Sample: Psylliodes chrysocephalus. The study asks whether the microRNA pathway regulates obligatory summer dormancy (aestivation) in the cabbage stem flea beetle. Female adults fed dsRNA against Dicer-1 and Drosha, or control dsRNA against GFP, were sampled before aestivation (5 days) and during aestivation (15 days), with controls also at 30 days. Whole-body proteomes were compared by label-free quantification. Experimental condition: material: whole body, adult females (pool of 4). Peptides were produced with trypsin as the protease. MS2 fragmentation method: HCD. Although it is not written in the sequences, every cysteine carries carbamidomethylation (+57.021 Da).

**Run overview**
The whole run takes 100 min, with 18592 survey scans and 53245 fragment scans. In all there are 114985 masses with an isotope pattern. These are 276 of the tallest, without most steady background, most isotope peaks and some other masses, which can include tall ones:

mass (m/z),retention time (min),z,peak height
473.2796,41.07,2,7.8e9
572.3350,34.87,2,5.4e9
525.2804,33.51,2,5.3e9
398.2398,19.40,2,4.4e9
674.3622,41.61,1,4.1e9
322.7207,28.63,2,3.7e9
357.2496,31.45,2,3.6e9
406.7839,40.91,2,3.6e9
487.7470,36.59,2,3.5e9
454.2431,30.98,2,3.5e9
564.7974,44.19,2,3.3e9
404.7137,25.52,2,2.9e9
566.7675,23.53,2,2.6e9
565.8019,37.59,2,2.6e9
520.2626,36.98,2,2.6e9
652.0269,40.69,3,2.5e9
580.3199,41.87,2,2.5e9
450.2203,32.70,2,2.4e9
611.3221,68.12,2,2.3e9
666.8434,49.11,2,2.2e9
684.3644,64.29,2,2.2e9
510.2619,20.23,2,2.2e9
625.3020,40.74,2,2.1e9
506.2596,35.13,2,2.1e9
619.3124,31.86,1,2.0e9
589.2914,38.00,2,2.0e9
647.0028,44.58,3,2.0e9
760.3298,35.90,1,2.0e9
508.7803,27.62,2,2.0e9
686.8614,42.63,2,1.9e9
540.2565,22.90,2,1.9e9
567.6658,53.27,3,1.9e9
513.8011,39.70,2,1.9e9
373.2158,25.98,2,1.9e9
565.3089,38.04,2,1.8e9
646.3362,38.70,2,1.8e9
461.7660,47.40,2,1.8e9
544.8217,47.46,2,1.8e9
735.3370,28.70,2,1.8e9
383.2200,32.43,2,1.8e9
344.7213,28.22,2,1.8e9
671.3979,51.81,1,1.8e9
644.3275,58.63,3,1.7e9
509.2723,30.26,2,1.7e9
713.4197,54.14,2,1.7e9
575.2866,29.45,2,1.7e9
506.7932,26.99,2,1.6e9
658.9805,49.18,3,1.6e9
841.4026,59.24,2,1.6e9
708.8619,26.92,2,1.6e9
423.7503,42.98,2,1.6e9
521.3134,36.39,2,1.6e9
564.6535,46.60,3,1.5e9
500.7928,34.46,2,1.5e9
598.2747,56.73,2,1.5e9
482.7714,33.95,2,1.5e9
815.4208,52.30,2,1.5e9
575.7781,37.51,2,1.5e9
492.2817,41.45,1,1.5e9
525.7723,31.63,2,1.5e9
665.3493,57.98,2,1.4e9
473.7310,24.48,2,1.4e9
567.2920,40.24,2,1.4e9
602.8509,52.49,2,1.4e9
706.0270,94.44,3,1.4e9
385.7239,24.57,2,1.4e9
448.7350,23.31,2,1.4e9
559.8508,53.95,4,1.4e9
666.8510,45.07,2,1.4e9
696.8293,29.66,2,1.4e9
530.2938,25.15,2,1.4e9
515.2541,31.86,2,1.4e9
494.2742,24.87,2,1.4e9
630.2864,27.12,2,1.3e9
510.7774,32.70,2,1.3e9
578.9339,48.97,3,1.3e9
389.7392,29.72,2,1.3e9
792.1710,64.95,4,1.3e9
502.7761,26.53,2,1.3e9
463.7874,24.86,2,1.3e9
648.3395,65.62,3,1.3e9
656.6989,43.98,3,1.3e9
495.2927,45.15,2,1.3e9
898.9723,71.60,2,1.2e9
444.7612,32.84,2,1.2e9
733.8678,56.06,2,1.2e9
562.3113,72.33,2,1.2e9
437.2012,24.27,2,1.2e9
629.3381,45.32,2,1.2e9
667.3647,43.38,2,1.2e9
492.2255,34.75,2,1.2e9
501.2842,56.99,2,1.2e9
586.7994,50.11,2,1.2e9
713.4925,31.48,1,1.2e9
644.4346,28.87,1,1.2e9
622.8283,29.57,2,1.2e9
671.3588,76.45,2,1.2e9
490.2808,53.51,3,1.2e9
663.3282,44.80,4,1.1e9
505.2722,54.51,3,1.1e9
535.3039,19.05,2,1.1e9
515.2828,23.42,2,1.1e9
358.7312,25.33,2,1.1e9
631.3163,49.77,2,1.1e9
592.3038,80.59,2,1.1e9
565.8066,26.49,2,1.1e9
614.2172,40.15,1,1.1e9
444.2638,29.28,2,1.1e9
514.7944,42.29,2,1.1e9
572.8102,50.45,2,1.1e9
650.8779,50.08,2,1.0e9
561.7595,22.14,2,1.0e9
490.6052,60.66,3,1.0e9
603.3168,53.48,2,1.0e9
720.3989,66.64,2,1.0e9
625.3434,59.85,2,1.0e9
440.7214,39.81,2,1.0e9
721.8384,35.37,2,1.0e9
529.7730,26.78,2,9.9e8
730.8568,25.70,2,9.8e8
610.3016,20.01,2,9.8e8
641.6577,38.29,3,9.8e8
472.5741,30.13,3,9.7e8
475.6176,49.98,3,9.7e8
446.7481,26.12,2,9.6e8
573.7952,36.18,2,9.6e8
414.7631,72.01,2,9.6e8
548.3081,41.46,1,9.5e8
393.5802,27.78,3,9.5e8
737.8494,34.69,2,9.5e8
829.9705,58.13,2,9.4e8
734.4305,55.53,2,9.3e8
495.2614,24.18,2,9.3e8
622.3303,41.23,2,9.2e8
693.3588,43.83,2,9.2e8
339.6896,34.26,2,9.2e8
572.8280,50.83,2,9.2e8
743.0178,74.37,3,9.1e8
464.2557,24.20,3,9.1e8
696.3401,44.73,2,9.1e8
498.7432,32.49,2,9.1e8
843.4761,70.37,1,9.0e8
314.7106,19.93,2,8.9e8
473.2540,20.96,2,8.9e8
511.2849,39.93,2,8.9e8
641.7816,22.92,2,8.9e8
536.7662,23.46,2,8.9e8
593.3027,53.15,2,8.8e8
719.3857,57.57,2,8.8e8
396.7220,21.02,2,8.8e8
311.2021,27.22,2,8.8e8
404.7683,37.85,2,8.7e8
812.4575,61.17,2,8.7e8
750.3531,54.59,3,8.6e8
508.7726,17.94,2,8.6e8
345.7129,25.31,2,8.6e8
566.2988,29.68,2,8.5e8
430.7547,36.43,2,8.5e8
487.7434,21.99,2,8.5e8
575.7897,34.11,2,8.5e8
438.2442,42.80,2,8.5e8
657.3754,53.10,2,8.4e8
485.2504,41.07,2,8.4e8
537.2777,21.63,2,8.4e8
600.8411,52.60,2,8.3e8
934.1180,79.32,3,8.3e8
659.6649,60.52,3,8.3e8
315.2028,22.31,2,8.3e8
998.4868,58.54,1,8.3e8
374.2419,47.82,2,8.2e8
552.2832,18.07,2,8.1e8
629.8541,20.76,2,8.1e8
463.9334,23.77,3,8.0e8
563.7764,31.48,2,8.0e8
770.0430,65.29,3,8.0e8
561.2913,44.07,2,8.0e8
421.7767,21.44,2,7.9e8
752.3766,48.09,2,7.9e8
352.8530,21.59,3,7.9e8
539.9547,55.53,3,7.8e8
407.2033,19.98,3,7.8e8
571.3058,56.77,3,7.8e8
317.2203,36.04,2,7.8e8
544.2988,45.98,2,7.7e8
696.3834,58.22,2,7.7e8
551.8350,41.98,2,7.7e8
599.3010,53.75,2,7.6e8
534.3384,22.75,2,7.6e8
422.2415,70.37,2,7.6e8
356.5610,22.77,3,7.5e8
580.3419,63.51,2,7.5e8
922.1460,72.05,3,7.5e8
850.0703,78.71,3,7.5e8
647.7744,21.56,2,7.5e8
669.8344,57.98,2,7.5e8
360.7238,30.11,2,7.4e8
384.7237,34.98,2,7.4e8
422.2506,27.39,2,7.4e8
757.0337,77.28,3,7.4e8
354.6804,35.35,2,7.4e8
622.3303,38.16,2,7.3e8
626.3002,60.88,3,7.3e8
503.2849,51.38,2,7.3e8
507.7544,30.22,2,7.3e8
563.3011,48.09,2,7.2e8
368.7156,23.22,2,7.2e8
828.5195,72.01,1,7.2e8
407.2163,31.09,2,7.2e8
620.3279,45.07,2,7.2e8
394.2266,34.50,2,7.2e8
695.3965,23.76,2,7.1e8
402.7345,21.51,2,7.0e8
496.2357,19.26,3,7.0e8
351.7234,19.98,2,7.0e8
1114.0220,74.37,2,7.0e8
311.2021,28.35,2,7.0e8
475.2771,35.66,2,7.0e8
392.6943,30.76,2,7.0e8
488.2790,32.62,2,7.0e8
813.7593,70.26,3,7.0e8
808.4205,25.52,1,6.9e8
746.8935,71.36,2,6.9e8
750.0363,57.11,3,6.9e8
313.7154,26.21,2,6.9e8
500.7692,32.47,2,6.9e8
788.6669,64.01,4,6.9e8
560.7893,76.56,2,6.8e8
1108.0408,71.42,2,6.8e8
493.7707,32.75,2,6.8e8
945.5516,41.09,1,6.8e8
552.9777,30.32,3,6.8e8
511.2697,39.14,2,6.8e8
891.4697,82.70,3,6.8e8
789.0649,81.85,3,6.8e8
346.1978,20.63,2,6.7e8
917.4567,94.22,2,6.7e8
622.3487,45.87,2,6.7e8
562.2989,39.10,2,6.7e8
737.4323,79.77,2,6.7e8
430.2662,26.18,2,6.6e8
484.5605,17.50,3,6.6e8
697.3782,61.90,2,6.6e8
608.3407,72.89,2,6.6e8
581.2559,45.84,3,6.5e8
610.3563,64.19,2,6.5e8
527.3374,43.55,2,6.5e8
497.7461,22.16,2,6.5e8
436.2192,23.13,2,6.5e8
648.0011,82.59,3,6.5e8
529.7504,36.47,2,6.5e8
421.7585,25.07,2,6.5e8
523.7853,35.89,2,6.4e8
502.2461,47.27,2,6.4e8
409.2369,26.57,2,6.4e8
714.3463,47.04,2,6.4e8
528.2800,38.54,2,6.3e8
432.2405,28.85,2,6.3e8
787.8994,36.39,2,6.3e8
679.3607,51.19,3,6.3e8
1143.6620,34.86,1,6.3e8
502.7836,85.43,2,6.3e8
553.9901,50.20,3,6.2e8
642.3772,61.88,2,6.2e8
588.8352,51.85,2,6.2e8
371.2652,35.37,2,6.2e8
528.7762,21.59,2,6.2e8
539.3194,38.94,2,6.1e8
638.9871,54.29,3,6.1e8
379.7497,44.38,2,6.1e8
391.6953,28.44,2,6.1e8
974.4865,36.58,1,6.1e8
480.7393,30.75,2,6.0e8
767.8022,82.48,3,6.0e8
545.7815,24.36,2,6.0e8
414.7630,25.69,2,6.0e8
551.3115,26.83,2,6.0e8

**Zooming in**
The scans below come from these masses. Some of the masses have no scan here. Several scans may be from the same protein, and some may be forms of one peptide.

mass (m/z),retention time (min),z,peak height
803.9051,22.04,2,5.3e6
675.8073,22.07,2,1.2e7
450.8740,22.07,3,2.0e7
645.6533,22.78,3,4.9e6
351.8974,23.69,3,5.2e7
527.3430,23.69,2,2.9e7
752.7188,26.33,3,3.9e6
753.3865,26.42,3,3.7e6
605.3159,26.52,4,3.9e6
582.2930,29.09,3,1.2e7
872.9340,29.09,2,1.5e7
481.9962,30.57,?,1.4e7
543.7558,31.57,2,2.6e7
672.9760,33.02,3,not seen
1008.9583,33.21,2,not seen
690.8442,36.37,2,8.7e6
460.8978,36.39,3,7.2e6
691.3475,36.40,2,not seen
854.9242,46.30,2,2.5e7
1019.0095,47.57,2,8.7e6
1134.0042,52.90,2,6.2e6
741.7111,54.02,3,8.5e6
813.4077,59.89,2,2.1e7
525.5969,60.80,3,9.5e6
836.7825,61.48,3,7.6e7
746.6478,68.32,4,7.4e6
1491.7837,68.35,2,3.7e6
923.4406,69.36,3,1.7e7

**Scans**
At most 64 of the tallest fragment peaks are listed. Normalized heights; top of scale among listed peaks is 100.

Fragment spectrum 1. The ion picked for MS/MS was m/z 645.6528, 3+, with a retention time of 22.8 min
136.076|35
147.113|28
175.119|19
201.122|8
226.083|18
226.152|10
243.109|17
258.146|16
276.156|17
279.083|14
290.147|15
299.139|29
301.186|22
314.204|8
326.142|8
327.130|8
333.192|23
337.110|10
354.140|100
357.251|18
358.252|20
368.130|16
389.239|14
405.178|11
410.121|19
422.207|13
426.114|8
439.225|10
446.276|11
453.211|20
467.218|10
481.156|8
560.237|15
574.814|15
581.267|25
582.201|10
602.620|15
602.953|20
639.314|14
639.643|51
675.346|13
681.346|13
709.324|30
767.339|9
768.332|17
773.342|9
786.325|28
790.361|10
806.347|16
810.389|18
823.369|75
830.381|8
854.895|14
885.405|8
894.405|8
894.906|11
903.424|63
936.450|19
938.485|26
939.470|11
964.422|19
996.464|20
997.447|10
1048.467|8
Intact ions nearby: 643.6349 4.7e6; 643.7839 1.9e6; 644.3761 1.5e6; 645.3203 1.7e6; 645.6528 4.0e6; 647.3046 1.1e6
Matches:
  KPEDDGGSPIKEYEIEK picked at isotope +1 (confidence 99%)
Protein: non-specific serine/threonine protein kinase (PSYICH_LOCUS4557, A0A9P0CR31)
Peak labels: 136.08 = immonium Y | 147.11 = y1 | 226.15 = b2 | 258.15 = y2-H2O | 276.16 = y2 | 389.24 = y3 | 574.81 = y9++ | 602.62 = y16+++ | 602.95 = y16+++ M+1 | 639.31 = parent-H2O+++ | 639.64 = parent-NH3+++ | 675.35 = y12++ | 681.35 = y5 | 773.34 = b14++ | 786.33 = b8 | 810.39 = y6 | 854.90 = y15++ | 885.41 = b16-H2O++ | 894.41 = b16++ | 894.91 = y16-NH3++ | 903.42 = y16++ | 938.49 = y7 | 996.46 = b10

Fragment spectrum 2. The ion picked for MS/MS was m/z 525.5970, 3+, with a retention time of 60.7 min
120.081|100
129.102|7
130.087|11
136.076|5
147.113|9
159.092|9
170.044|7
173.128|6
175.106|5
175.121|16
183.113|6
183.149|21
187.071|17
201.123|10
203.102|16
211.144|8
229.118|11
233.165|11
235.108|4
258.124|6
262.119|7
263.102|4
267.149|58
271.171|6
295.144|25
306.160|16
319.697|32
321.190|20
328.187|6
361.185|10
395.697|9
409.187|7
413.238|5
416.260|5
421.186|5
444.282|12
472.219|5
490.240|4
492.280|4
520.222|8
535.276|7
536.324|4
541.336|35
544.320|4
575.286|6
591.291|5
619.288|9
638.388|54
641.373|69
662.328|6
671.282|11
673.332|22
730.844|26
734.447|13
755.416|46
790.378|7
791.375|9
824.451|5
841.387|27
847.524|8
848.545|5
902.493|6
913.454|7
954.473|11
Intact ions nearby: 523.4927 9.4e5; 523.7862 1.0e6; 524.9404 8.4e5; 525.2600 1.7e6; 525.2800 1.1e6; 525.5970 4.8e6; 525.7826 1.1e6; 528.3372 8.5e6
Matches:
  WAVDFMGEPPPTVK picked at isotope +1 (confidence 99%)
Protein: non-specific serine/threonine protein kinase (PSYICH_LOCUS4557, A0A9P0CR31)
Peak labels: 120.08 = immonium F | 129.10 = y1-H2O | 130.09 = y1-NH3 | 147.11 = y1 | 159.09 = immonium W | 258.12 = b2 | 271.17 = y5++ | 319.70 = y6++ | 444.28 = y4 | 472.22 = b4 | 492.28 = int PPPTV | 541.34 = y5 | 591.29 = a5 | 619.29 = b5 | 638.39 = y6 | 824.45 = y8

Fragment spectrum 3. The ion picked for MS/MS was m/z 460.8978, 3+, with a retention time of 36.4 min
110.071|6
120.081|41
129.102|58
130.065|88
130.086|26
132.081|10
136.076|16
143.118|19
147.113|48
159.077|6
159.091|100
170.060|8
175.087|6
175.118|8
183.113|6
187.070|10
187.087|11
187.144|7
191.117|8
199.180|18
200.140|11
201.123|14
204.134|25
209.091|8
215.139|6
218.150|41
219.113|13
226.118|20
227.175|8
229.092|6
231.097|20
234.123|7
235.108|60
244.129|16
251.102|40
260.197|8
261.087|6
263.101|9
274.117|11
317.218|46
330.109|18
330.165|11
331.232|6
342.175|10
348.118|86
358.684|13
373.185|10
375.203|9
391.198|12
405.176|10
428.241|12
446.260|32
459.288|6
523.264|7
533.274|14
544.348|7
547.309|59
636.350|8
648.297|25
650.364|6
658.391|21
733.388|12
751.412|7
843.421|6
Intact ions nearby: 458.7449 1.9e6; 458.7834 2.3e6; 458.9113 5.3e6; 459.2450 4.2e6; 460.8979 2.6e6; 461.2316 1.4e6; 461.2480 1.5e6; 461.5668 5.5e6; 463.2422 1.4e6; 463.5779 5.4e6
Matches:
  DKFAADWTEVAK (confidence 99%)
Protein: non-specific serine/threonine protein kinase (PSYICH_LOCUS4557, A0A9P0CR31)
Peak labels: 120.08 = immonium F | 129.10 = y1-H2O | 130.09 = y1-NH3 | 147.11 = y1 | 159.08 = int AD-CO | 159.09 = immonium W | 187.07 = int AD | 191.12 = int FA-CO | 200.14 = y2-H2O | 201.12 = y2-NH3 | 218.15 = y2 | 219.11 = int FA | 226.12 = b2-H2O | 231.10 = int TE | 244.13 = b2 | 317.22 = y3 | 330.17 = int TEV | 358.68 = y6-NH3++ | 373.19 = b3-H2O | 391.20 = b3 | 405.18 = int FAAD | 446.26 = y4 | 533.27 = b5 | 547.31 = y5 | 648.30 = b6 | 733.39 = y6

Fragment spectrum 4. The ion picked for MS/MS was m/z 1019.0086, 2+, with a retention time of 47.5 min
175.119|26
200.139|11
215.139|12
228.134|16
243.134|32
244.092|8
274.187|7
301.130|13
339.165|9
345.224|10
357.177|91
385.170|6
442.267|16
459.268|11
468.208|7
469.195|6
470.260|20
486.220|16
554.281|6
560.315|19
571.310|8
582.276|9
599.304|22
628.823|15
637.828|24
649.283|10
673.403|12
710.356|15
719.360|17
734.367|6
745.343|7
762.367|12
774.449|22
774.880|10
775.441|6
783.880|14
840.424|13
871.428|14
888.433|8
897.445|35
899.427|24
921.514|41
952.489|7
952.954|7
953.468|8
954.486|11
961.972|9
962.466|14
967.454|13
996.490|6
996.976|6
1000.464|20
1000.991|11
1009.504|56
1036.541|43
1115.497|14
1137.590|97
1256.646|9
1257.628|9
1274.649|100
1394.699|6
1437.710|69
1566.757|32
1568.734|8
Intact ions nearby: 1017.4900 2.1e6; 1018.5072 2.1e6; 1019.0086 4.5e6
Matches:
  IENLEYHTDFTLTNAVR picked at isotope +1 (confidence 99%)
Protein: non-specific serine/threonine protein kinase (PSYICH_LOCUS4557, A0A9P0CR31)
Peak labels: 175.12 = y1 | 200.14 = int NL-CO | 215.14 = a2 | 228.13 = int NL | 243.13 = b2 | 244.09 = int EN | 274.19 = y2 | 301.13 = int YH | 339.17 = b3-H2O | 345.22 = y3 | 357.18 = b3 | 442.27 = a4 | 459.27 = y4 | 470.26 = b4 | 486.22 = int ENLE | 560.32 = y5 | 571.31 = a5 | 582.28 = b5-NH3 | 599.30 = b5 | 628.82 = y11-H2O++ | 637.83 = y11++ | 673.40 = y6 | 710.36 = y12-H2O++ | 719.36 = y12++ | 734.37 = a6 | 745.34 = b6-NH3 | 762.37 = b6 | 774.45 = y7 | 774.88 = y13-H2O++ | 783.88 = y13++ | 840.42 = y14++ | 871.43 = a7 | 888.43 = y15-H2O++ | 897.45 = y15++ | 899.43 = b7 | 921.51 = y8 | 952.95 = y16-H2O++ | 961.97 = y16++ | 962.47 = y16++ M+1 | 1009.50 = parent-H2O++ | 1036.54 = y9 | 1115.50 = b9 | 1137.59 = y10 | 1256.65 = y11-H2O | 1257.63 = y11-NH3 | 1274.65 = y11 | 1437.71 = y12 | 1566.76 = y13

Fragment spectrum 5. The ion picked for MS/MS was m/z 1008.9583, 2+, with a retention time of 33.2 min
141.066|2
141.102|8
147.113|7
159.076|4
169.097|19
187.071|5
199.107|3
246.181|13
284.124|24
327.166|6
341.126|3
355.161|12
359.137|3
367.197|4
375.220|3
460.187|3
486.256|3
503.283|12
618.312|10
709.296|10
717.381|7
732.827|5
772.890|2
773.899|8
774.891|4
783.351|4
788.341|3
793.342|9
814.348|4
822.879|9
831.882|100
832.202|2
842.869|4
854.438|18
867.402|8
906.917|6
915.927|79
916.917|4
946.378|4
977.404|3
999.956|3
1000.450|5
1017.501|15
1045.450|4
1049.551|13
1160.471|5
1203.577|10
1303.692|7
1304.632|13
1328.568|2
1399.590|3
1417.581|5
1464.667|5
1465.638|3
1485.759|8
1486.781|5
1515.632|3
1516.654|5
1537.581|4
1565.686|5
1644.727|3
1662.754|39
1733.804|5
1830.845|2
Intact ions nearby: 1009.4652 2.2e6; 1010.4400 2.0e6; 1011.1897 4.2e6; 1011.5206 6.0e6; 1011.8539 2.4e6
Matches:
  GEPAPTCTWYHVDQEVK (confidence 99%)
Protein: non-specific serine/threonine protein kinase (PSYICH_LOCUS4557, A0A9P0CR31)
Peak labels: 141.10 = int PA-CO | 147.11 = y1 | 159.08 = a2 | 169.10 = int PA | 187.07 = b2 | 199.11 = int PT | 246.18 = y2 | 284.12 = b3 | 327.17 = a4 | 341.13 = int PTC-H2O | 355.16 = b4 | 359.14 = int PTC | 367.20 = int PAPT | 375.22 = y3 | 460.19 = int PTCT | 486.26 = y4-NH3 | 503.28 = y4 | 618.31 = y5 | 717.38 = y6 | 732.83 = y11++ | 783.35 = y12++ | 814.35 = b8 | 822.88 = y13-H2O++ | 831.88 = y13++ | 854.44 = y7 | 867.40 = y14++ | 906.92 = y15-H2O++ | 915.93 = y15++ | 999.96 = parent-H2O++ | 1000.45 = parent-NH3++ | 1017.50 = y8 | 1203.58 = y9 | 1304.63 = y10 | 1464.67 = y11 | 1565.69 = y12 | 1644.73 = y13-H2O | 1662.75 = y13 | 1733.80 = y14 | 1830.85 = y15

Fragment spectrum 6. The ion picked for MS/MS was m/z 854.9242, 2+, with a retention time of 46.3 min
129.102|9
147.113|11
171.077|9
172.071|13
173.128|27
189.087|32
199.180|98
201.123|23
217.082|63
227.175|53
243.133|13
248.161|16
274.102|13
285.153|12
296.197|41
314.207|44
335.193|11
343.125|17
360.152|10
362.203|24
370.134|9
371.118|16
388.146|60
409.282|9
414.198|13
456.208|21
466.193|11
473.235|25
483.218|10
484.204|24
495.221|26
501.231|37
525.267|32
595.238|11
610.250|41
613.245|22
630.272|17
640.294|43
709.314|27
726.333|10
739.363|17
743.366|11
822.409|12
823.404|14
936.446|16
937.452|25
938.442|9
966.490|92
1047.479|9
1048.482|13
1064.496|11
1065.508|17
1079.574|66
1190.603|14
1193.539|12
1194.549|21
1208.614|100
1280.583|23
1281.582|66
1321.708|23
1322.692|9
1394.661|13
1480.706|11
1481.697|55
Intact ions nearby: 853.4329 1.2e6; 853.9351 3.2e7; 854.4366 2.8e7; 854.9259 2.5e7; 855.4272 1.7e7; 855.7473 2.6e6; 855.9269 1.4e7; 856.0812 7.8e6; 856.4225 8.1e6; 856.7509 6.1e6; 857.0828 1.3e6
Matches:
  SEGNIEIINVDYNTK (confidence 99%)
Protein: non-specific serine/threonine protein kinase (PSYICH_LOCUS4557, A0A9P0CR31)
Peak labels: 129.10 = y1-H2O | 147.11 = y1 | 172.07 = int GN | 189.09 = a2 | 199.18 = int II-CO | 217.08 = b2 | 227.18 = int II | 243.13 = int IE | 248.16 = y2 | 274.10 = b3 | 285.15 = int GNI | 360.15 = a4 | 362.20 = y3 | 370.13 = b4-H2O | 371.12 = b4-NH3 | 388.15 = b4 | 414.20 = int EGNI | 473.24 = a5 | 483.22 = b5-H2O | 484.20 = b5-NH3 | 501.23 = b5 | 525.27 = y4 | 613.25 = b6-NH3 | 630.27 = b6 | 640.29 = y5 | 726.33 = b7-NH3 | 739.36 = y6 | 966.49 = y8 | 1079.57 = y9 | 1190.60 = y10-H2O | 1208.61 = y10 | 1321.71 = y11

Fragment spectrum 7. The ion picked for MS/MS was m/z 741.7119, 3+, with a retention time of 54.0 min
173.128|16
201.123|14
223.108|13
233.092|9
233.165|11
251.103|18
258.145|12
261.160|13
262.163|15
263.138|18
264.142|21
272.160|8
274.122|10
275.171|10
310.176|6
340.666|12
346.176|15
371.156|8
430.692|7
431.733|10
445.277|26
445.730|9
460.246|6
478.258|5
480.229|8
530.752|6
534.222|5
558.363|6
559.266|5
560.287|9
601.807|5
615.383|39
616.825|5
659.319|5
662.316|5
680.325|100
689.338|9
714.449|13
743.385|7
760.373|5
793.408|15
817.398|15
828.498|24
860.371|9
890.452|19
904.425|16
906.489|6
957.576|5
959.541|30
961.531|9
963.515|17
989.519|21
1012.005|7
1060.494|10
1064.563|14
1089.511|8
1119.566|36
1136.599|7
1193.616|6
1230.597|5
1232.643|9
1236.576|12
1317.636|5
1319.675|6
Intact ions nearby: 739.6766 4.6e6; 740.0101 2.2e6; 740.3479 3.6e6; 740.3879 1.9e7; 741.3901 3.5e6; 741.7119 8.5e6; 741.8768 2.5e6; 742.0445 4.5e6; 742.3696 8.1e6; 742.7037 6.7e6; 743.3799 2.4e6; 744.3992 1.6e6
Matches:
  LSPDGKGEFEVTGLIPGSEYK (confidence 90%)
Protein: non-specific serine/threonine protein kinase (PSYICH_LOCUS4557, A0A9P0CR31)
Peak labels: 173.13 = a2 | 201.12 = b2 | 258.15 = int VTG | 272.16 = int TGL | 310.18 = y2 | 340.67 = y6++ | 371.16 = int PGSE | 530.75 = b10++ | 534.22 = int PGSEY | 659.32 = b13++ | 662.32 = y6-H2O | 680.33 = y6 | 793.41 = y7 | 906.49 = y8 | 963.52 = y9 | 1012.01 = y19++ | 1060.49 = b10 | 1064.56 = y10 | 1317.64 = b13

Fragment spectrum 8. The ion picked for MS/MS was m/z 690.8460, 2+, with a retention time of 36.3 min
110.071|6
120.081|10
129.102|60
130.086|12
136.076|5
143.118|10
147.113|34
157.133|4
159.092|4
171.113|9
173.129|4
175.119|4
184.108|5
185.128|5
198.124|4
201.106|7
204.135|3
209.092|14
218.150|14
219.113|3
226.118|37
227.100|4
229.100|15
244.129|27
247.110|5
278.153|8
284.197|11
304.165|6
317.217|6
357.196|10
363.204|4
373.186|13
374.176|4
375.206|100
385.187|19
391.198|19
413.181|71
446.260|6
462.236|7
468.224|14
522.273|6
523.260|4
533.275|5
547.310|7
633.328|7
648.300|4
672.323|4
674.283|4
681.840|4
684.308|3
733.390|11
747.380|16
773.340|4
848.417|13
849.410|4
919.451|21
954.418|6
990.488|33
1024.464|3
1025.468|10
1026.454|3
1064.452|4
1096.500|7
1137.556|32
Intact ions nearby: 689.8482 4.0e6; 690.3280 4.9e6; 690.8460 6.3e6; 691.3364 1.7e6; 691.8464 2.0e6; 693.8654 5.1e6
The same neutral mass as scan 3, at another charge and at about the same time. Shared peaks include that scan's b5, b6, y1, y2, y3, y4, y5 and y6.
Matches:
  DKFAADWTEVAK (confidence 99%)
Protein: non-specific serine/threonine protein kinase (PSYICH_LOCUS4557, A0A9P0CR31)
Peak labels: 120.08 = immonium F | 129.10 = y1-H2O | 130.09 = y1-NH3 | 143.12 = int VA-CO | 147.11 = y1 | 159.09 = immonium W | 171.11 = int VA | 218.15 = y2 | 219.11 = int FA | 226.12 = b2-H2O | 227.10 = b2-NH3 | 244.13 = b2 | 317.22 = y3 | 363.20 = a3 | 373.19 = b3-H2O | 374.18 = b3-NH3 | 391.20 = b3 | 446.26 = y4 | 462.24 = b4 | 468.22 = b8++ | 533.28 = b5 | 547.31 = y5 | 633.33 = y11++ | 648.30 = b6 | 681.84 = parent-H2O++ | 733.39 = y6 | 848.42 = y7 | 919.45 = y8 | 990.49 = y9 | 1137.56 = y10

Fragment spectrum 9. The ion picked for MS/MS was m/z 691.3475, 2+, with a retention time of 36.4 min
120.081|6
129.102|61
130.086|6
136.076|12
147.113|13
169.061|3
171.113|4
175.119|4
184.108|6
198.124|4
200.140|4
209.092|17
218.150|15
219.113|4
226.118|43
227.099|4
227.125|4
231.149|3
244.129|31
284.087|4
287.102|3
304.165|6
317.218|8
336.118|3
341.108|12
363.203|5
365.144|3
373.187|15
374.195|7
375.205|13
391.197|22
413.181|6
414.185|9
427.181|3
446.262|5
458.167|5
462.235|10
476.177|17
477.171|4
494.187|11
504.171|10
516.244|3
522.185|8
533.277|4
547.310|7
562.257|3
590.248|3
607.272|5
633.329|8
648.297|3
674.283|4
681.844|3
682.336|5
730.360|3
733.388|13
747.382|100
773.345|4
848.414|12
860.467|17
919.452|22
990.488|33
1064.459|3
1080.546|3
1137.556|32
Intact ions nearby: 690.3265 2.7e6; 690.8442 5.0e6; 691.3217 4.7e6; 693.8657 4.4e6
Matches:
  DKFAADWTEVAK picked at isotope +1 (confidence 99%)
Protein: non-specific serine/threonine protein kinase (PSYICH_LOCUS4557, A0A9P0CR31)
Peak labels: 120.08 = immonium F | 129.10 = y1-H2O | 130.09 = y1-NH3 | 147.11 = y1 | 171.11 = int VA | 200.14 = y2-H2O | 218.15 = y2 | 219.11 = int FA | 226.12 = b2-H2O | 227.10 = b2-NH3 | 244.13 = b2 | 317.22 = y3 | 363.20 = a3 | 373.19 = b3-H2O | 391.20 = b3 | 446.26 = y4 | 462.24 = b4 | 516.24 = b5-NH3 | 533.28 = b5 | 547.31 = y5 | 633.33 = y11++ | 648.30 = b6 | 681.84 = parent-H2O++ | 682.34 = parent-NH3++ | 733.39 = y6 | 848.41 = y7 | 919.45 = y8 | 990.49 = y9 | 1064.46 = b9 | 1137.56 = y10

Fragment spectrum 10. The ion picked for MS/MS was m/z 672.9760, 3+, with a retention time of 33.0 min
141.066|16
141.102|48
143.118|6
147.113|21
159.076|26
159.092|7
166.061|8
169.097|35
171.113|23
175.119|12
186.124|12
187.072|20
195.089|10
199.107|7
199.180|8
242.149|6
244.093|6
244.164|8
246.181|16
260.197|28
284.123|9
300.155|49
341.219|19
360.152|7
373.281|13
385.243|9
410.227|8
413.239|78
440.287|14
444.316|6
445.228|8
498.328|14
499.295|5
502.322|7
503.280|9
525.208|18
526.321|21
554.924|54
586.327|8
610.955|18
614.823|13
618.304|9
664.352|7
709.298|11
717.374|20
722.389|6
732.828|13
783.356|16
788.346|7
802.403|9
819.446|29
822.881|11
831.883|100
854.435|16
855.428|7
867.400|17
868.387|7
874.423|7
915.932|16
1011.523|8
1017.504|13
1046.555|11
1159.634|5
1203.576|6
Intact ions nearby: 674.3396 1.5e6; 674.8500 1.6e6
The same neutral mass as scan 5, at another charge and at about the same time. Shared peaks include scan 5's y7, y8, y9, y11++, y12++, y13++, y14++ and y15++.
Matches:
  GEPAPTCTWYHVDQEVK (confidence 99%)
Protein: non-specific serine/threonine protein kinase (PSYICH_LOCUS4557, A0A9P0CR31)
Peak labels: 147.11 = y1 | 159.08 = a2 | 159.09 = immonium W | 187.07 = b2 | 246.18 = y2 | 284.12 = b3 | 503.28 = y4 | 610.96 = y15+++ | 618.30 = y5 | 717.37 = y6 | 732.83 = y11++ | 783.36 = y12++ | 822.88 = y13-H2O++ | 831.88 = y13++ | 854.44 = y7 | 867.40 = y14++ | 915.93 = y15++ | 1017.50 = y8 | 1203.58 = y9

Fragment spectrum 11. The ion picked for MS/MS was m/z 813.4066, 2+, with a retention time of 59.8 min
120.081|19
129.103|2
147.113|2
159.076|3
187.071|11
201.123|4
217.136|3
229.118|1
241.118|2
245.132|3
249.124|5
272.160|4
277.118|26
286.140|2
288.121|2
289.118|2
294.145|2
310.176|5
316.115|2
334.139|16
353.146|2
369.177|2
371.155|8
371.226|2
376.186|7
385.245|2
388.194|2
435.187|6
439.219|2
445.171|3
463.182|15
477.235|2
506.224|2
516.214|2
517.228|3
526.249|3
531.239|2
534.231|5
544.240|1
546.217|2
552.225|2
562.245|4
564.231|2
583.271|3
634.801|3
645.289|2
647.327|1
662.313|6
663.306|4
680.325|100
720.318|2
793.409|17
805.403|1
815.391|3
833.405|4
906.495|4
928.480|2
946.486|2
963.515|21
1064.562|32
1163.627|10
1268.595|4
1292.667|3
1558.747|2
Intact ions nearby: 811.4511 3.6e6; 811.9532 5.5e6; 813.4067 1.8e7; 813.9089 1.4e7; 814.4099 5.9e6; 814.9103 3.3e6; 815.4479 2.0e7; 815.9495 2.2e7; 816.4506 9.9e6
Relative to scan 7, the neutral mass is about 597.32 Da lighter. Recurring here: scan 7's y2, y6, y7, y8, y9 and y10. Moved by the same mass: that scan's b10 to 463.18 (b4 here), b13 to 720.32 (b7 here).
Matches:
  GEFEVTGLIPGSEYK (confidence 99%)
Protein: non-specific serine/threonine protein kinase (PSYICH_LOCUS4557, A0A9P0CR31)
Peak labels: 120.08 = immonium F | 129.10 = y1-H2O | 147.11 = y1 | 159.08 = a2 | 187.07 = b2 | 201.12 = int VT | 229.12 = int EV | 249.12 = int EF-CO | 272.16 = int TGL | 277.12 = int EF | 310.18 = y2 | 334.14 = b3 | 371.16 = int PGSE | 371.23 = int VTGL | 376.19 = int FEV | 385.25 = int TGLI | 435.19 = a4 | 439.22 = y3 | 445.17 = b4-H2O | 463.18 = b4 | 477.24 = int FEVT | 526.25 = y4 | 544.24 = b5-H2O | 562.25 = b5 | 583.27 = y5 | 645.29 = b6-H2O | 662.31 = y6-H2O | 680.33 = y6 | 720.32 = b7 | 793.41 = y7 | 815.39 = b8-H2O | 833.41 = b8 | 906.50 = y8 | 928.48 = b9-H2O | 946.49 = b9 | 963.52 = y9 | 1064.56 = y10 | 1163.63 = y11 | 1292.67 = y12

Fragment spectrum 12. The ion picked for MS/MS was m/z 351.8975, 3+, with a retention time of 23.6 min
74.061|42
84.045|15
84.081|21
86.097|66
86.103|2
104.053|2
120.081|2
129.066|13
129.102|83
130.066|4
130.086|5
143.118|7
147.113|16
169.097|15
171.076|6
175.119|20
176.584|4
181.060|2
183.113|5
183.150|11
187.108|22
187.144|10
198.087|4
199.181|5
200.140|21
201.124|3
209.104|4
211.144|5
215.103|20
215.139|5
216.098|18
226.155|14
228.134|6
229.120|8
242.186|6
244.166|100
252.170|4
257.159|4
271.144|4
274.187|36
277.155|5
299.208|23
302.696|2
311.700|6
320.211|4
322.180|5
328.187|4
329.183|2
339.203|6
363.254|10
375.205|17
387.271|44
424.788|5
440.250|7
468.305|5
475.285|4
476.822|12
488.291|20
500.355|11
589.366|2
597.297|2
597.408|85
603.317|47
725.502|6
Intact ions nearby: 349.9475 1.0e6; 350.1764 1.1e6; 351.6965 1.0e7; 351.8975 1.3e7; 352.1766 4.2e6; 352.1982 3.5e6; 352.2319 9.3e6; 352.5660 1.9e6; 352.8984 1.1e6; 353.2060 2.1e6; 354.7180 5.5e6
Matches:
  TNLKPIIVR (confidence 99%)
Protein: non-specific serine/threonine protein kinase (PSYICH_LOCUS4557, A0A9P0CR31)
Peak labels: 74.06 = a1 | 84.08 = immonium K-NH3 | 86.10 = immonium L/I | 175.12 = y1 | 183.15 = int PI-CO | 198.09 = b2-H2O | 200.14 = int NL-CO | 211.14 = int PI | 216.10 = b2 | 226.16 = int KP | 228.13 = int NL | 242.19 = int LK | 257.16 = y2-NH3 | 274.19 = y2 | 299.21 = y5++ | 329.18 = b3 | 363.25 = y6++ | 387.27 = y3 | 440.25 = b4-NH3 | 468.31 = y8-NH3++ | 476.82 = y8++ | 500.36 = y4 | 597.41 = y5 | 725.50 = y6

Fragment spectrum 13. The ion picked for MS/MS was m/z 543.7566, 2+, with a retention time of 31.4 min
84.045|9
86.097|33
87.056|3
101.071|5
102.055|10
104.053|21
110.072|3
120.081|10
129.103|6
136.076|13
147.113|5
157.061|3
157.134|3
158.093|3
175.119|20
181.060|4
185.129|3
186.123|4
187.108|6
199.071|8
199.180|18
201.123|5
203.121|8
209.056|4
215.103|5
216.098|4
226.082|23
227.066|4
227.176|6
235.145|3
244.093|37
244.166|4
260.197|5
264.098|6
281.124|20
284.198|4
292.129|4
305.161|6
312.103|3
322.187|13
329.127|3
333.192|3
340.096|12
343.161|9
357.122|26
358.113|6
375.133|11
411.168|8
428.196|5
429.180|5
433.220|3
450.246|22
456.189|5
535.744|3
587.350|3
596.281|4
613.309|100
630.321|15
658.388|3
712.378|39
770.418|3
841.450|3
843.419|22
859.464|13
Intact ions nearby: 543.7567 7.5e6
Matches:
  ENMVYQFR (confidence 99%)
Protein: non-specific serine/threonine protein kinase (PSYICH_LOCUS4557, A0A9P0CR31)
Peak labels: 84.05 = immonium E-H2O | 87.06 = immonium N | 101.07 = immonium Q | 102.06 = a1 | 104.05 = immonium M | 120.08 = immonium F | 136.08 = immonium Y | 158.09 = y1-NH3 | 175.12 = y1 | 216.10 = a2 | 226.08 = b2-H2O | 227.07 = b2-NH3 | 244.09 = b2 | 292.13 = int YQ | 305.16 = y2-NH3 | 322.19 = y2 | 357.12 = b3-H2O | 375.13 = b3 | 433.22 = y3-NH3 | 450.25 = y3 | 456.19 = b4-H2O | 596.28 = y4-NH3 | 613.31 = y4 | 712.38 = y5 | 843.42 = y6

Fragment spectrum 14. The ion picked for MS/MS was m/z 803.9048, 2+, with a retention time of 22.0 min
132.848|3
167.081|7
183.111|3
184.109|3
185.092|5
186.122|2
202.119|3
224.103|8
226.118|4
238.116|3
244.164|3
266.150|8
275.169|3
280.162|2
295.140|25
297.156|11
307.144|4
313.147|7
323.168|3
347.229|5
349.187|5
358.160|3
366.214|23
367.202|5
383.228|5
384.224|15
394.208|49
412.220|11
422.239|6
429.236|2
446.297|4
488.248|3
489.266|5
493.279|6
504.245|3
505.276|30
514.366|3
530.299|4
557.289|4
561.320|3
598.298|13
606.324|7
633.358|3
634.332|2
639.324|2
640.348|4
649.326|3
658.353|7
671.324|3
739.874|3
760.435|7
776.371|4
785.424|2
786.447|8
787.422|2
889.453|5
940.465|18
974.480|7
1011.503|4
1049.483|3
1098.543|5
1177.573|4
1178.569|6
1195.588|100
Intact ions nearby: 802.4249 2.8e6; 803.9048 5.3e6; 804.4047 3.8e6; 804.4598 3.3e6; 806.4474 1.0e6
Matches:
  AGPSVPSAPTANHLCK (confidence 99%)
Protein: non-specific serine/threonine protein kinase (PSYICH_LOCUS4557, A0A9P0CR31)
Peak labels: 167.08 = int PS-H2O | 185.09 = int PS | 226.12 = b3 | 295.14 = b4-H2O | 307.14 = y2 | 313.15 = b4 | 384.22 = a5 | 394.21 = b5-H2O | 412.22 = b5 | 557.29 = y4 | 598.30 = y11++ | 634.33 = int PTANHL | 639.32 = y12-NH3++ | 649.33 = b8-H2O | 671.32 = y5 | 739.87 = y14++ | 940.47 = y8 | 1011.50 = y9 | 1098.54 = y10 | 1177.57 = y11-H2O | 1178.57 = y11-NH3 | 1195.59 = y11

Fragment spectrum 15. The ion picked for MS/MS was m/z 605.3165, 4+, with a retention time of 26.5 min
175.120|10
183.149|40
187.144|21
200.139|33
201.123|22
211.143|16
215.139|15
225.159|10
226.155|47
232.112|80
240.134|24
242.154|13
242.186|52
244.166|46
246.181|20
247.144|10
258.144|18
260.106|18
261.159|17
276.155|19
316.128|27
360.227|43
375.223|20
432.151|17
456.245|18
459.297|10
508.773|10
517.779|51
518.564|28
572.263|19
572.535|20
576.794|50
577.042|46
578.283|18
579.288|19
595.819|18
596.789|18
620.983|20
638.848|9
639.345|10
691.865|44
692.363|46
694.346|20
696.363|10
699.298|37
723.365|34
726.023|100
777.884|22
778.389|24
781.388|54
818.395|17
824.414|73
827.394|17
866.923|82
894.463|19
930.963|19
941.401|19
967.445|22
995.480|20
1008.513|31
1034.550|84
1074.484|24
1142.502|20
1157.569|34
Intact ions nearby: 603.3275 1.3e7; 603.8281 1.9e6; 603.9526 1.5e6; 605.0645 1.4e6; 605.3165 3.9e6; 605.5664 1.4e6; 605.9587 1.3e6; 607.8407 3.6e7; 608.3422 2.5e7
Matches:
  LKWEKPEDDGGKPITGYQVEK picked at isotope +1 (confidence 99%)
Protein: non-specific serine/threonine protein kinase (PSYICH_LOCUS4557, A0A9P0CR31)
Peak labels: 225.16 = b2-NH3 | 242.19 = b2 | 258.14 = y2-H2O | 276.16 = y2 | 375.22 = y3 | 508.77 = y9-H2O++ | 517.78 = y9++ | 576.79 = y20++++ | 577.04 = y20++++ M+1 | 578.28 = y16+++ | 620.98 = y17+++ | 638.85 = y12++ | 639.35 = y12++ M+1 | 696.36 = y13++ | 723.37 = y6 | 726.02 = y19+++ | 818.40 = y15++ | 824.41 = y7 | 866.92 = y16++ | 894.46 = b7-NH3 | 930.96 = y17++ | 1008.51 = b8-H2O | 1034.55 = y9

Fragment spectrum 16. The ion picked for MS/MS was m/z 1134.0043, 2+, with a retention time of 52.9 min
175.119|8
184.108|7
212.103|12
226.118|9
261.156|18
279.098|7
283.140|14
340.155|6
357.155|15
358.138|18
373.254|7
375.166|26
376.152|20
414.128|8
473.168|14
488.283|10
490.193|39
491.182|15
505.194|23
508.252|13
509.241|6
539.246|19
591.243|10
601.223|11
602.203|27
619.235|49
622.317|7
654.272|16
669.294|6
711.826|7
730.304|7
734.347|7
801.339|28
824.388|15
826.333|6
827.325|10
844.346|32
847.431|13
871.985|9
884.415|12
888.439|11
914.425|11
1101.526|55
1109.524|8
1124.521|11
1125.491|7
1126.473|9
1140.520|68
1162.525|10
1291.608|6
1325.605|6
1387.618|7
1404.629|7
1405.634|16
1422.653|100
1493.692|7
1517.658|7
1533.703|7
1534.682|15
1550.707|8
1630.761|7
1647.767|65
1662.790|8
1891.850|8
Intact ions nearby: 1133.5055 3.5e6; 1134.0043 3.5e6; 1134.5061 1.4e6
Matches:
  NPYDEPGAPGQPEIFDYDNK picked at isotope +1 (confidence 99%)
Protein: non-specific serine/threonine protein kinase (PSYICH_LOCUS4557, A0A9P0CR31)
Peak labels: 184.11 = a2 | 212.10 = b2 | 226.12 = int QP | 261.16 = y2 | 279.10 = int YD | 283.14 = int PGQ | 357.16 = b3-H2O | 358.14 = b3-NH3 | 375.17 = b3 | 376.15 = int PYD | 473.17 = b4-NH3 | 490.19 = b4 | 505.19 = int PYDE | 508.25 = int PGAPGQ | 539.25 = y4 | 591.24 = a5 | 601.22 = b5-H2O | 602.20 = b5-NH3 | 619.24 = b5 | 622.32 = int PGQPEI | 654.27 = y5 | 711.83 = y12++ | 801.34 = y6 | 824.39 = y15++ | 826.33 = b8-H2O | 827.33 = b8-NH3 | 844.35 = b8 | 914.43 = y7 | 1126.47 = b11 | 1140.52 = y9 | 1325.61 = y11 | 1404.63 = y12-H2O | 1405.63 = y12-NH3 | 1422.65 = y12 | 1493.69 = y13 | 1550.71 = y14 | 1647.77 = y15 | 1891.85 = y17

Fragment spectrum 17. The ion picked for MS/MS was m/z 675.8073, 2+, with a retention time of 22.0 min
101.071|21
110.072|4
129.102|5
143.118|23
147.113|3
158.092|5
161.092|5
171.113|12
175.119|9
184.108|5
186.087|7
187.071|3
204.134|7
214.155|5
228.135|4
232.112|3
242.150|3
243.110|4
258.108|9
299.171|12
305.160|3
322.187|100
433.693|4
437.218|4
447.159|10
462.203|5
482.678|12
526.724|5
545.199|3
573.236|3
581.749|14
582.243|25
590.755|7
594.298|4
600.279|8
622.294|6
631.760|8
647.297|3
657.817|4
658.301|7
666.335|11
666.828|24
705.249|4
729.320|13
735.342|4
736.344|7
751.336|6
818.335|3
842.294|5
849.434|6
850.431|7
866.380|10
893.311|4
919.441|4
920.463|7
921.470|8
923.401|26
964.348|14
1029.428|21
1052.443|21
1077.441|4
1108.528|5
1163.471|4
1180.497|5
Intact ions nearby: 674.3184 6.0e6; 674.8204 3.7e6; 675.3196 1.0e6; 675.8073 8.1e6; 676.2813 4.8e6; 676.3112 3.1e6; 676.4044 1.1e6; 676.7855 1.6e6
Matches:
  GLQEGHEYDFR (confidence 99%)
Protein: non-specific serine/threonine protein kinase (PSYICH_LOCUS4557, A0A9P0CR31)
Peak labels: 101.07 = immonium Q | 110.07 = immonium H | 143.12 = a2 | 158.09 = y1-NH3 | 171.11 = b2 | 175.12 = y1 | 187.07 = int EG | 214.16 = int LQ-CO | 242.15 = int LQ | 258.11 = int QE | 299.17 = b3 | 305.16 = y2-NH3 | 322.19 = y2 | 433.69 = y6++ | 437.22 = y3 | 462.20 = y7++ | 526.72 = y8++ | 545.20 = int HEYD | 581.75 = y9-H2O++ | 582.24 = y9-NH3++ | 590.76 = y9++ | 594.30 = a6 | 600.28 = y4 | 622.29 = b6 | 647.30 = y10++ | 729.32 = y5 | 751.34 = b7 | 866.38 = y6 | 923.40 = y7 | 1029.43 = b9 | 1052.44 = y8 | 1163.47 = y9-NH3 | 1180.50 = y9

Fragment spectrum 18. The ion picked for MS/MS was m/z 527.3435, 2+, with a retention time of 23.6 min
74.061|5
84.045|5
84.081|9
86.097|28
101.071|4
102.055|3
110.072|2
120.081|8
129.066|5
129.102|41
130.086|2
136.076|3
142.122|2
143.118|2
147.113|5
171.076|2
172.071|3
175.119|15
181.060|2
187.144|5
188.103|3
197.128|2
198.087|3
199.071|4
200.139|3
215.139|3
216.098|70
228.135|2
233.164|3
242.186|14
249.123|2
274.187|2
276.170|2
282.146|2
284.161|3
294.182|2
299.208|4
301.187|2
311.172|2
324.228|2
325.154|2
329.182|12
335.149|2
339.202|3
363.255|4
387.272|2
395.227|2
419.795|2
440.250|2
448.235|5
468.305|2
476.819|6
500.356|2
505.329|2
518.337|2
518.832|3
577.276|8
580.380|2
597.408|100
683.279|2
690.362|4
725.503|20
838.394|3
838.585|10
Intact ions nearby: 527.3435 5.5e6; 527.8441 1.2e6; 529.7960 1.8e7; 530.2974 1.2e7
Same neutral mass as scan 12, at another charge and at about the same time. The peaks in common include that scan's y2, y3, y4, y5, y5++, y6, y6++ and y8++.
Matches:
  TNLKPIIVR (confidence 99%)
Protein: non-specific serine/threonine protein kinase (PSYICH_LOCUS4557, A0A9P0CR31)
Peak labels: 74.06 = a1 | 84.08 = immonium K-NH3 | 86.10 = immonium L/I | 175.12 = y1 | 188.10 = a2 | 198.09 = b2-H2O | 199.07 = b2-NH3 | 200.14 = int NL-CO | 216.10 = b2 | 228.14 = int NL | 242.19 = int LK | 274.19 = y2 | 299.21 = y5++ | 301.19 = a3 | 311.17 = b3-H2O | 324.23 = int PII | 329.18 = b3 | 363.26 = y6++ | 387.27 = y3 | 419.80 = y7++ | 440.25 = b4-NH3 | 468.31 = y8-NH3++ | 476.82 = y8++ | 500.36 = y4 | 518.34 = parent-H2O++ | 518.83 = parent-NH3++ | 580.38 = y5-NH3 | 597.41 = y5 | 725.50 = y6 | 838.59 = y7

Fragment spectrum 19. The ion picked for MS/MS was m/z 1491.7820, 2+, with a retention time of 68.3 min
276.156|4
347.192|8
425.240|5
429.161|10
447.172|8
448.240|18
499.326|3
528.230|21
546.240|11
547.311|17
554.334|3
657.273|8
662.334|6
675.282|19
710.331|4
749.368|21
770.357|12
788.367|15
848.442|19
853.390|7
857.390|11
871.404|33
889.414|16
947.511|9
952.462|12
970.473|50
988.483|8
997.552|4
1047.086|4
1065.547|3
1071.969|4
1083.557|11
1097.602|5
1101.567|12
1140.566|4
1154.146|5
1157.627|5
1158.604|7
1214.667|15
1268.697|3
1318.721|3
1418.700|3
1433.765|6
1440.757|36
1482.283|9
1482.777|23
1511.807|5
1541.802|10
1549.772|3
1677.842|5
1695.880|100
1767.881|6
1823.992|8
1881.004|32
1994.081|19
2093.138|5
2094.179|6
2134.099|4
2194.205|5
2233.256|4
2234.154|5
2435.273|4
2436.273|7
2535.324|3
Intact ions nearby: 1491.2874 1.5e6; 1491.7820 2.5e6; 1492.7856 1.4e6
Matches:
  DTETVELTVLGKPSAPEGPLVVSDVTAEK picked at isotope +1 (confidence 99%)
Protein: non-specific serine/threonine protein kinase (PSYICH_LOCUS4557, A0A9P0CR31)
Peak labels: 276.16 = y2 | 347.19 = y3 | 429.16 = b4-H2O | 447.17 = b4 | 448.24 = y4 | 528.23 = b5-H2O | 546.24 = b5 | 547.31 = y5 | 657.27 = b6-H2O | 662.33 = y6 | 675.28 = b6 | 749.37 = y7 | 770.36 = b7-H2O | 788.37 = b7 | 848.44 = y8 | 871.40 = b8-H2O | 889.41 = b8 | 947.51 = y9 | 970.47 = b9-H2O | 988.48 = b9 | 997.55 = y20++ | 1047.09 = y21++ | 1083.56 = b10-H2O | 1097.60 = y22++ | 1101.57 = b10 | 1140.57 = b11-H2O | 1154.15 = y23++ | 1157.63 = y11 | 1158.60 = b11 | 1214.67 = y12 | 1318.72 = y26++ | 1433.77 = y28++ | 1440.76 = y14 | 1482.28 = parent-H2O++ | 1482.78 = parent-NH3++ | 1511.81 = y15 | 1541.80 = b15 | 1695.88 = y17 | 1767.88 = b17 | 1823.99 = y18 | 1881.00 = y19 | 1994.08 = y20 | 2093.14 = y21 | 2134.10 = b21 | 2194.21 = y22 | 2435.27 = b24 | 2436.27 = b24 M+1

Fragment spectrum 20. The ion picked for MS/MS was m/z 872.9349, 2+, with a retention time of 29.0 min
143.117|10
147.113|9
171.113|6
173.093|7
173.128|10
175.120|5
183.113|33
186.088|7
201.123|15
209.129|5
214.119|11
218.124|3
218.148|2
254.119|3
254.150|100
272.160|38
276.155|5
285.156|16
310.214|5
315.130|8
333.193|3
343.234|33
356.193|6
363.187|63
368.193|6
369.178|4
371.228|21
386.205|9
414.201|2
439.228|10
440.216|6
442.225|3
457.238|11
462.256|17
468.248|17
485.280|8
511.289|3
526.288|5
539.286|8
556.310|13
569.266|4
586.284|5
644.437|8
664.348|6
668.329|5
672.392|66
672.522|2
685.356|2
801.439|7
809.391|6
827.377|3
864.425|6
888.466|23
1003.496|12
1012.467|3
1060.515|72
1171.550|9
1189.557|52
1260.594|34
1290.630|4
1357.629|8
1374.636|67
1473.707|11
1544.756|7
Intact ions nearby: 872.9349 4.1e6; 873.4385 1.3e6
Matches:
  VTAVNAEGDSEPLVSEK (confidence 99%)
Protein: non-specific serine/threonine protein kinase (PSYICH_LOCUS4557, A0A9P0CR31)
Peak labels: 143.12 = int AV-CO | 147.11 = y1 | 171.11 = int AV | 173.09 = int TA | 173.13 = a2 | 183.11 = b2-H2O | 186.09 = int NA | 201.12 = b2 | 214.12 = int VN | 254.15 = b3-H2O | 272.16 = b3 | 276.16 = y2 | 285.16 = int AVN | 310.21 = int PLV | 315.13 = int NAE | 343.23 = a4 | 356.19 = int AVNA | 363.19 = y3 | 371.23 = b4 | 386.21 = int TAVN | 414.20 = int VNAE | 462.26 = y4 | 468.25 = b5-NH3 | 526.29 = int PLVSE | 539.29 = b6-NH3 | 556.31 = b6 | 668.33 = b7-NH3 | 672.39 = y6 | 685.36 = b7 | 801.44 = y7 | 864.43 = parent-NH3++ | 888.47 = y8 | 1003.50 = y9 | 1060.52 = y10 | 1171.55 = y11-H2O | 1189.56 = y11 | 1260.59 = y12 | 1374.64 = y13 | 1473.71 = y14 | 1544.76 = y15

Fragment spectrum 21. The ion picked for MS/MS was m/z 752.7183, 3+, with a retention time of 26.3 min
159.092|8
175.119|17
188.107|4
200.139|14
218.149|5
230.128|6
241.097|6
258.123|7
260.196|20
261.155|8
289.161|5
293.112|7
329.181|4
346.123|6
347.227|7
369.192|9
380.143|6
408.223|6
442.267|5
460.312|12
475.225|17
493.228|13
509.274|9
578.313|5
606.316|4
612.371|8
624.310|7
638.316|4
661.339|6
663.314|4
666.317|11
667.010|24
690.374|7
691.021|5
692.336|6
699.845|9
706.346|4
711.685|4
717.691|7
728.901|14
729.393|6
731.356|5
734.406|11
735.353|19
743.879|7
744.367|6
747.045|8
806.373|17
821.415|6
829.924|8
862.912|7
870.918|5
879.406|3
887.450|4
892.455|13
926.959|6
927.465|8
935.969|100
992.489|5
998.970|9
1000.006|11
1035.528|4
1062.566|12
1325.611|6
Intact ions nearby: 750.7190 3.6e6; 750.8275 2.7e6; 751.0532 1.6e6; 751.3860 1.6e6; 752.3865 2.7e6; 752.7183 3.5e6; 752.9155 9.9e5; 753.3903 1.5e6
Matches:
  WAKPDSDGGRPISHYTVEIK (confidence 90%)
Protein: non-specific serine/threonine protein kinase (PSYICH_LOCUS4557, A0A9P0CR31)
Peak labels: 159.09 = immonium W | 230.13 = a2 | 258.12 = b2 | 260.20 = y2 | 369.19 = b3-NH3 | 493.23 = int YTVE | 624.31 = y17+++ | 667.01 = y18+++ | 728.90 = y13++ | 734.41 = y6-H2O | 744.37 = b14-NH3++ | 747.05 = parent-NH3+++ | 821.42 = y15-NH3++ | 829.92 = y15++ | 887.45 = y16++ | 926.96 = y17-H2O++ | 927.47 = y17-NH3++ | 935.97 = y17++ | 998.97 = b18++ | 1000.01 = y18++ | 1035.53 = y19++

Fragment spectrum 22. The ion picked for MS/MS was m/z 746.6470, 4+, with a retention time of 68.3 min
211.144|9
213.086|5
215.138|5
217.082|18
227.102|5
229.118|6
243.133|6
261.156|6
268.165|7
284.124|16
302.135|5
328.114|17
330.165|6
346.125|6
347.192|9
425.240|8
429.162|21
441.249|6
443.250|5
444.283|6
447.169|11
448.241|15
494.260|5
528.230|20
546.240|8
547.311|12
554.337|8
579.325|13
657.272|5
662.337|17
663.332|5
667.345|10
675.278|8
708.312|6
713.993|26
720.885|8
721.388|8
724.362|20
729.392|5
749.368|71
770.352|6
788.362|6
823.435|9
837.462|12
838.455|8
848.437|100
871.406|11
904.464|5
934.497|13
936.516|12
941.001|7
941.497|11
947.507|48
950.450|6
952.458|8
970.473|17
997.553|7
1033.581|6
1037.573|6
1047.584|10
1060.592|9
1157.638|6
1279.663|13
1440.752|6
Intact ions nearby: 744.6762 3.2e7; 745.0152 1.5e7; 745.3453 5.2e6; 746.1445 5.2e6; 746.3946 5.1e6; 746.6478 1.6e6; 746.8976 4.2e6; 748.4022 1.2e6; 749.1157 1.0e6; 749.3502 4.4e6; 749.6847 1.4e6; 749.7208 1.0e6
Matches:
  DTETVELTVLGKPSAPEGPLVVSDVTAEK picked at isotope +2 (confidence 99%)
Protein: non-specific serine/threonine protein kinase (PSYICH_LOCUS4557, A0A9P0CR31)
Peak labels: 211.14 = int PL | 215.14 = int LT | 217.08 = b2 | 227.10 = int PE | 229.12 = int VE | 243.13 = int EL | 268.17 = int GPL | 284.12 = int PEG | 302.14 = int VSD | 328.11 = b3-H2O | 330.17 = y3-NH3 | 346.13 = b3 | 347.19 = y3 | 429.16 = b4-H2O | 443.25 = int TVEL | 447.17 = b4 | 448.24 = y4 | 494.26 = int PEGPL | 528.23 = b5-H2O | 546.24 = b5 | 547.31 = y5 | 579.33 = y11++ | 657.27 = b6-H2O | 662.34 = y6 | 675.28 = b6 | 720.89 = y14++ | 721.39 = y14++ M+1 | 749.37 = y7 | 770.35 = b7-H2O | 788.36 = b7 | 848.44 = y8 | 871.41 = b8-H2O | 904.46 = b18-NH3++ | 941.00 = y19++ | 941.50 = y19++ M+1 | 947.51 = y9 | 970.47 = b9-H2O | 997.55 = y20++ | 1060.59 = y10 | 1157.64 = y11 | 1440.75 = y14

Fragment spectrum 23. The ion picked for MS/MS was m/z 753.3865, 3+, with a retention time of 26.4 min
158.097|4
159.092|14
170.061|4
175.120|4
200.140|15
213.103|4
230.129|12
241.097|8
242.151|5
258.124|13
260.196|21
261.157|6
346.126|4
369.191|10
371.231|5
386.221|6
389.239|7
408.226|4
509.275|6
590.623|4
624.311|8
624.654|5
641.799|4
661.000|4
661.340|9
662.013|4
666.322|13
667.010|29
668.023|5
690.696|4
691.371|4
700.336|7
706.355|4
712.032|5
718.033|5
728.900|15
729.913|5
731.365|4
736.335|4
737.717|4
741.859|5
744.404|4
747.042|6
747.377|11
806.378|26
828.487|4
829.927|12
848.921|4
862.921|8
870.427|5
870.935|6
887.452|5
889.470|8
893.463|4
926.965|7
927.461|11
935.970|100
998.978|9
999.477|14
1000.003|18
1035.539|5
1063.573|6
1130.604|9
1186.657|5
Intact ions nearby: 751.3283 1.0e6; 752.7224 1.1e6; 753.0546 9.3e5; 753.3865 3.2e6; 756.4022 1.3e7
Matches:
  WAKPDSDGGRPISHYTVEIK picked at isotope +2 (confidence 99%)
Protein: non-specific serine/threonine protein kinase (PSYICH_LOCUS4557, A0A9P0CR31)
Peak labels: 159.09 = immonium W | 200.14 = int AK | 230.13 = a2 | 258.12 = b2 | 260.20 = y2 | 369.19 = b3-NH3 | 371.23 = y3-H2O | 386.22 = b3 | 389.24 = y3 | 624.31 = y17+++ | 667.01 = y18+++ | 690.70 = y19+++ | 728.90 = y13++ | 747.04 = parent-NH3+++ | 747.38 = parent-NH3+++ M+1 | 829.93 = y15++ | 887.45 = y16++ | 889.47 = y7 | 926.97 = y17-H2O++ | 927.46 = y17-NH3++ | 935.97 = y17++ | 998.98 = b18++ | 999.48 = b18++ M+1 | 1000.00 = y18++ | 1035.54 = y19++ | 1186.66 = y10

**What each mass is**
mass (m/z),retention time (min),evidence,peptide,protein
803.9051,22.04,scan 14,AGPSVPSAPTANHLCK,non-specific serine/threonine protein kinase (A0A9P0CR31)
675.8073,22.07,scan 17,GLQEGHEYDFR,non-specific serine/threonine protein kinase (A0A9P0CR31)
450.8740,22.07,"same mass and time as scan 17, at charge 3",GLQEGHEYDFR,non-specific serine/threonine protein kinase (A0A9P0CR31)
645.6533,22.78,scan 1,KPEDDGGSPIKEYEIEK picked at isotope +1,non-specific serine/threonine protein kinase (A0A9P0CR31)
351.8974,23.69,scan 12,TNLKPIIVR,non-specific serine/threonine protein kinase (A0A9P0CR31)
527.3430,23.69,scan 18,TNLKPIIVR,non-specific serine/threonine protein kinase (A0A9P0CR31)
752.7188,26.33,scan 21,WAKPDSDGGRPISHYTVEIK,non-specific serine/threonine protein kinase (A0A9P0CR31)
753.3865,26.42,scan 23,WAKPDSDGGRPISHYTVEIK picked at isotope +2,non-specific serine/threonine protein kinase (A0A9P0CR31)
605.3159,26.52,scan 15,LKWEKPEDDGGKPITGYQVEK picked at isotope +1,non-specific serine/threonine protein kinase (A0A9P0CR31)
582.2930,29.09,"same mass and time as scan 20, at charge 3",VTAVNAEGDSEPLVSEK,non-specific serine/threonine protein kinase (A0A9P0CR31)
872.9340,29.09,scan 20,VTAVNAEGDSEPLVSEK,non-specific serine/threonine protein kinase (A0A9P0CR31)
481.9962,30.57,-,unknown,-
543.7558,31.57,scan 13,ENMVYQFR,non-specific serine/threonine protein kinase (A0A9P0CR31)
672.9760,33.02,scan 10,GEPAPTCTWYHVDQEVK,non-specific serine/threonine protein kinase (A0A9P0CR31)
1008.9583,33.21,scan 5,GEPAPTCTWYHVDQEVK,non-specific serine/threonine protein kinase (A0A9P0CR31)
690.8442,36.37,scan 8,DKFAADWTEVAK,non-specific serine/threonine protein kinase (A0A9P0CR31)
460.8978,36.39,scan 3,DKFAADWTEVAK,non-specific serine/threonine protein kinase (A0A9P0CR31)
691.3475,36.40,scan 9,DKFAADWTEVAK picked at isotope +1,non-specific serine/threonine protein kinase (A0A9P0CR31)
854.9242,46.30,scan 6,SEGNIEIINVDYNTK,non-specific serine/threonine protein kinase (A0A9P0CR31)
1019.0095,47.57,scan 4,IENLEYHTDFTLTNAVR picked at isotope +1,non-specific serine/threonine protein kinase (A0A9P0CR31)
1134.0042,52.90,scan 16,NPYDEPGAPGQPEIFDYDNK picked at isotope +1,non-specific serine/threonine protein kinase (A0A9P0CR31)
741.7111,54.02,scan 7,LSPDGKGEFEVTGLIPGSEYK,non-specific serine/threonine protein kinase (A0A9P0CR31)
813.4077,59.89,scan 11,GEFEVTGLIPGSEYK,non-specific serine/threonine protein kinase (A0A9P0CR31)
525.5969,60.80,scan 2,WAVDFMGEPPPTVK picked at isotope +1,non-specific serine/threonine protein kinase (A0A9P0CR31)
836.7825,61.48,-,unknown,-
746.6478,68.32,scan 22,DTETVELTVLGKPSAPEGPLVVSDVTAEK picked at isotope +2,non-specific serine/threonine protein kinase (A0A9P0CR31)
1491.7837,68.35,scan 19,DTETVELTVLGKPSAPEGPLVVSDVTAEK picked at isotope +1,non-specific serine/threonine protein kinase (A0A9P0CR31)
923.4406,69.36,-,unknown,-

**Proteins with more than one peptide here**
- Scans 1, 2, 3, 4, 5, 6, 7, 8, 9, 10, 11, 12, 13, 14, 15, 16, 17, 18, 19, 20, 21, 22 and 23: 17 peptides of non-specific serine/threonine protein kinase (PSYICH_LOCUS4557, A0A9P0CR31). These scans cover residues 2459-2478, 2484-2515, 2530-2537, 2544-2559, 2585-2598, 2615-2631, 2648-2676, 2683-2699, 2718-2738, 2741-2757, 2874-2882, 2895-2926, 2982-3002 and 3025-3035 of its 8904 residues.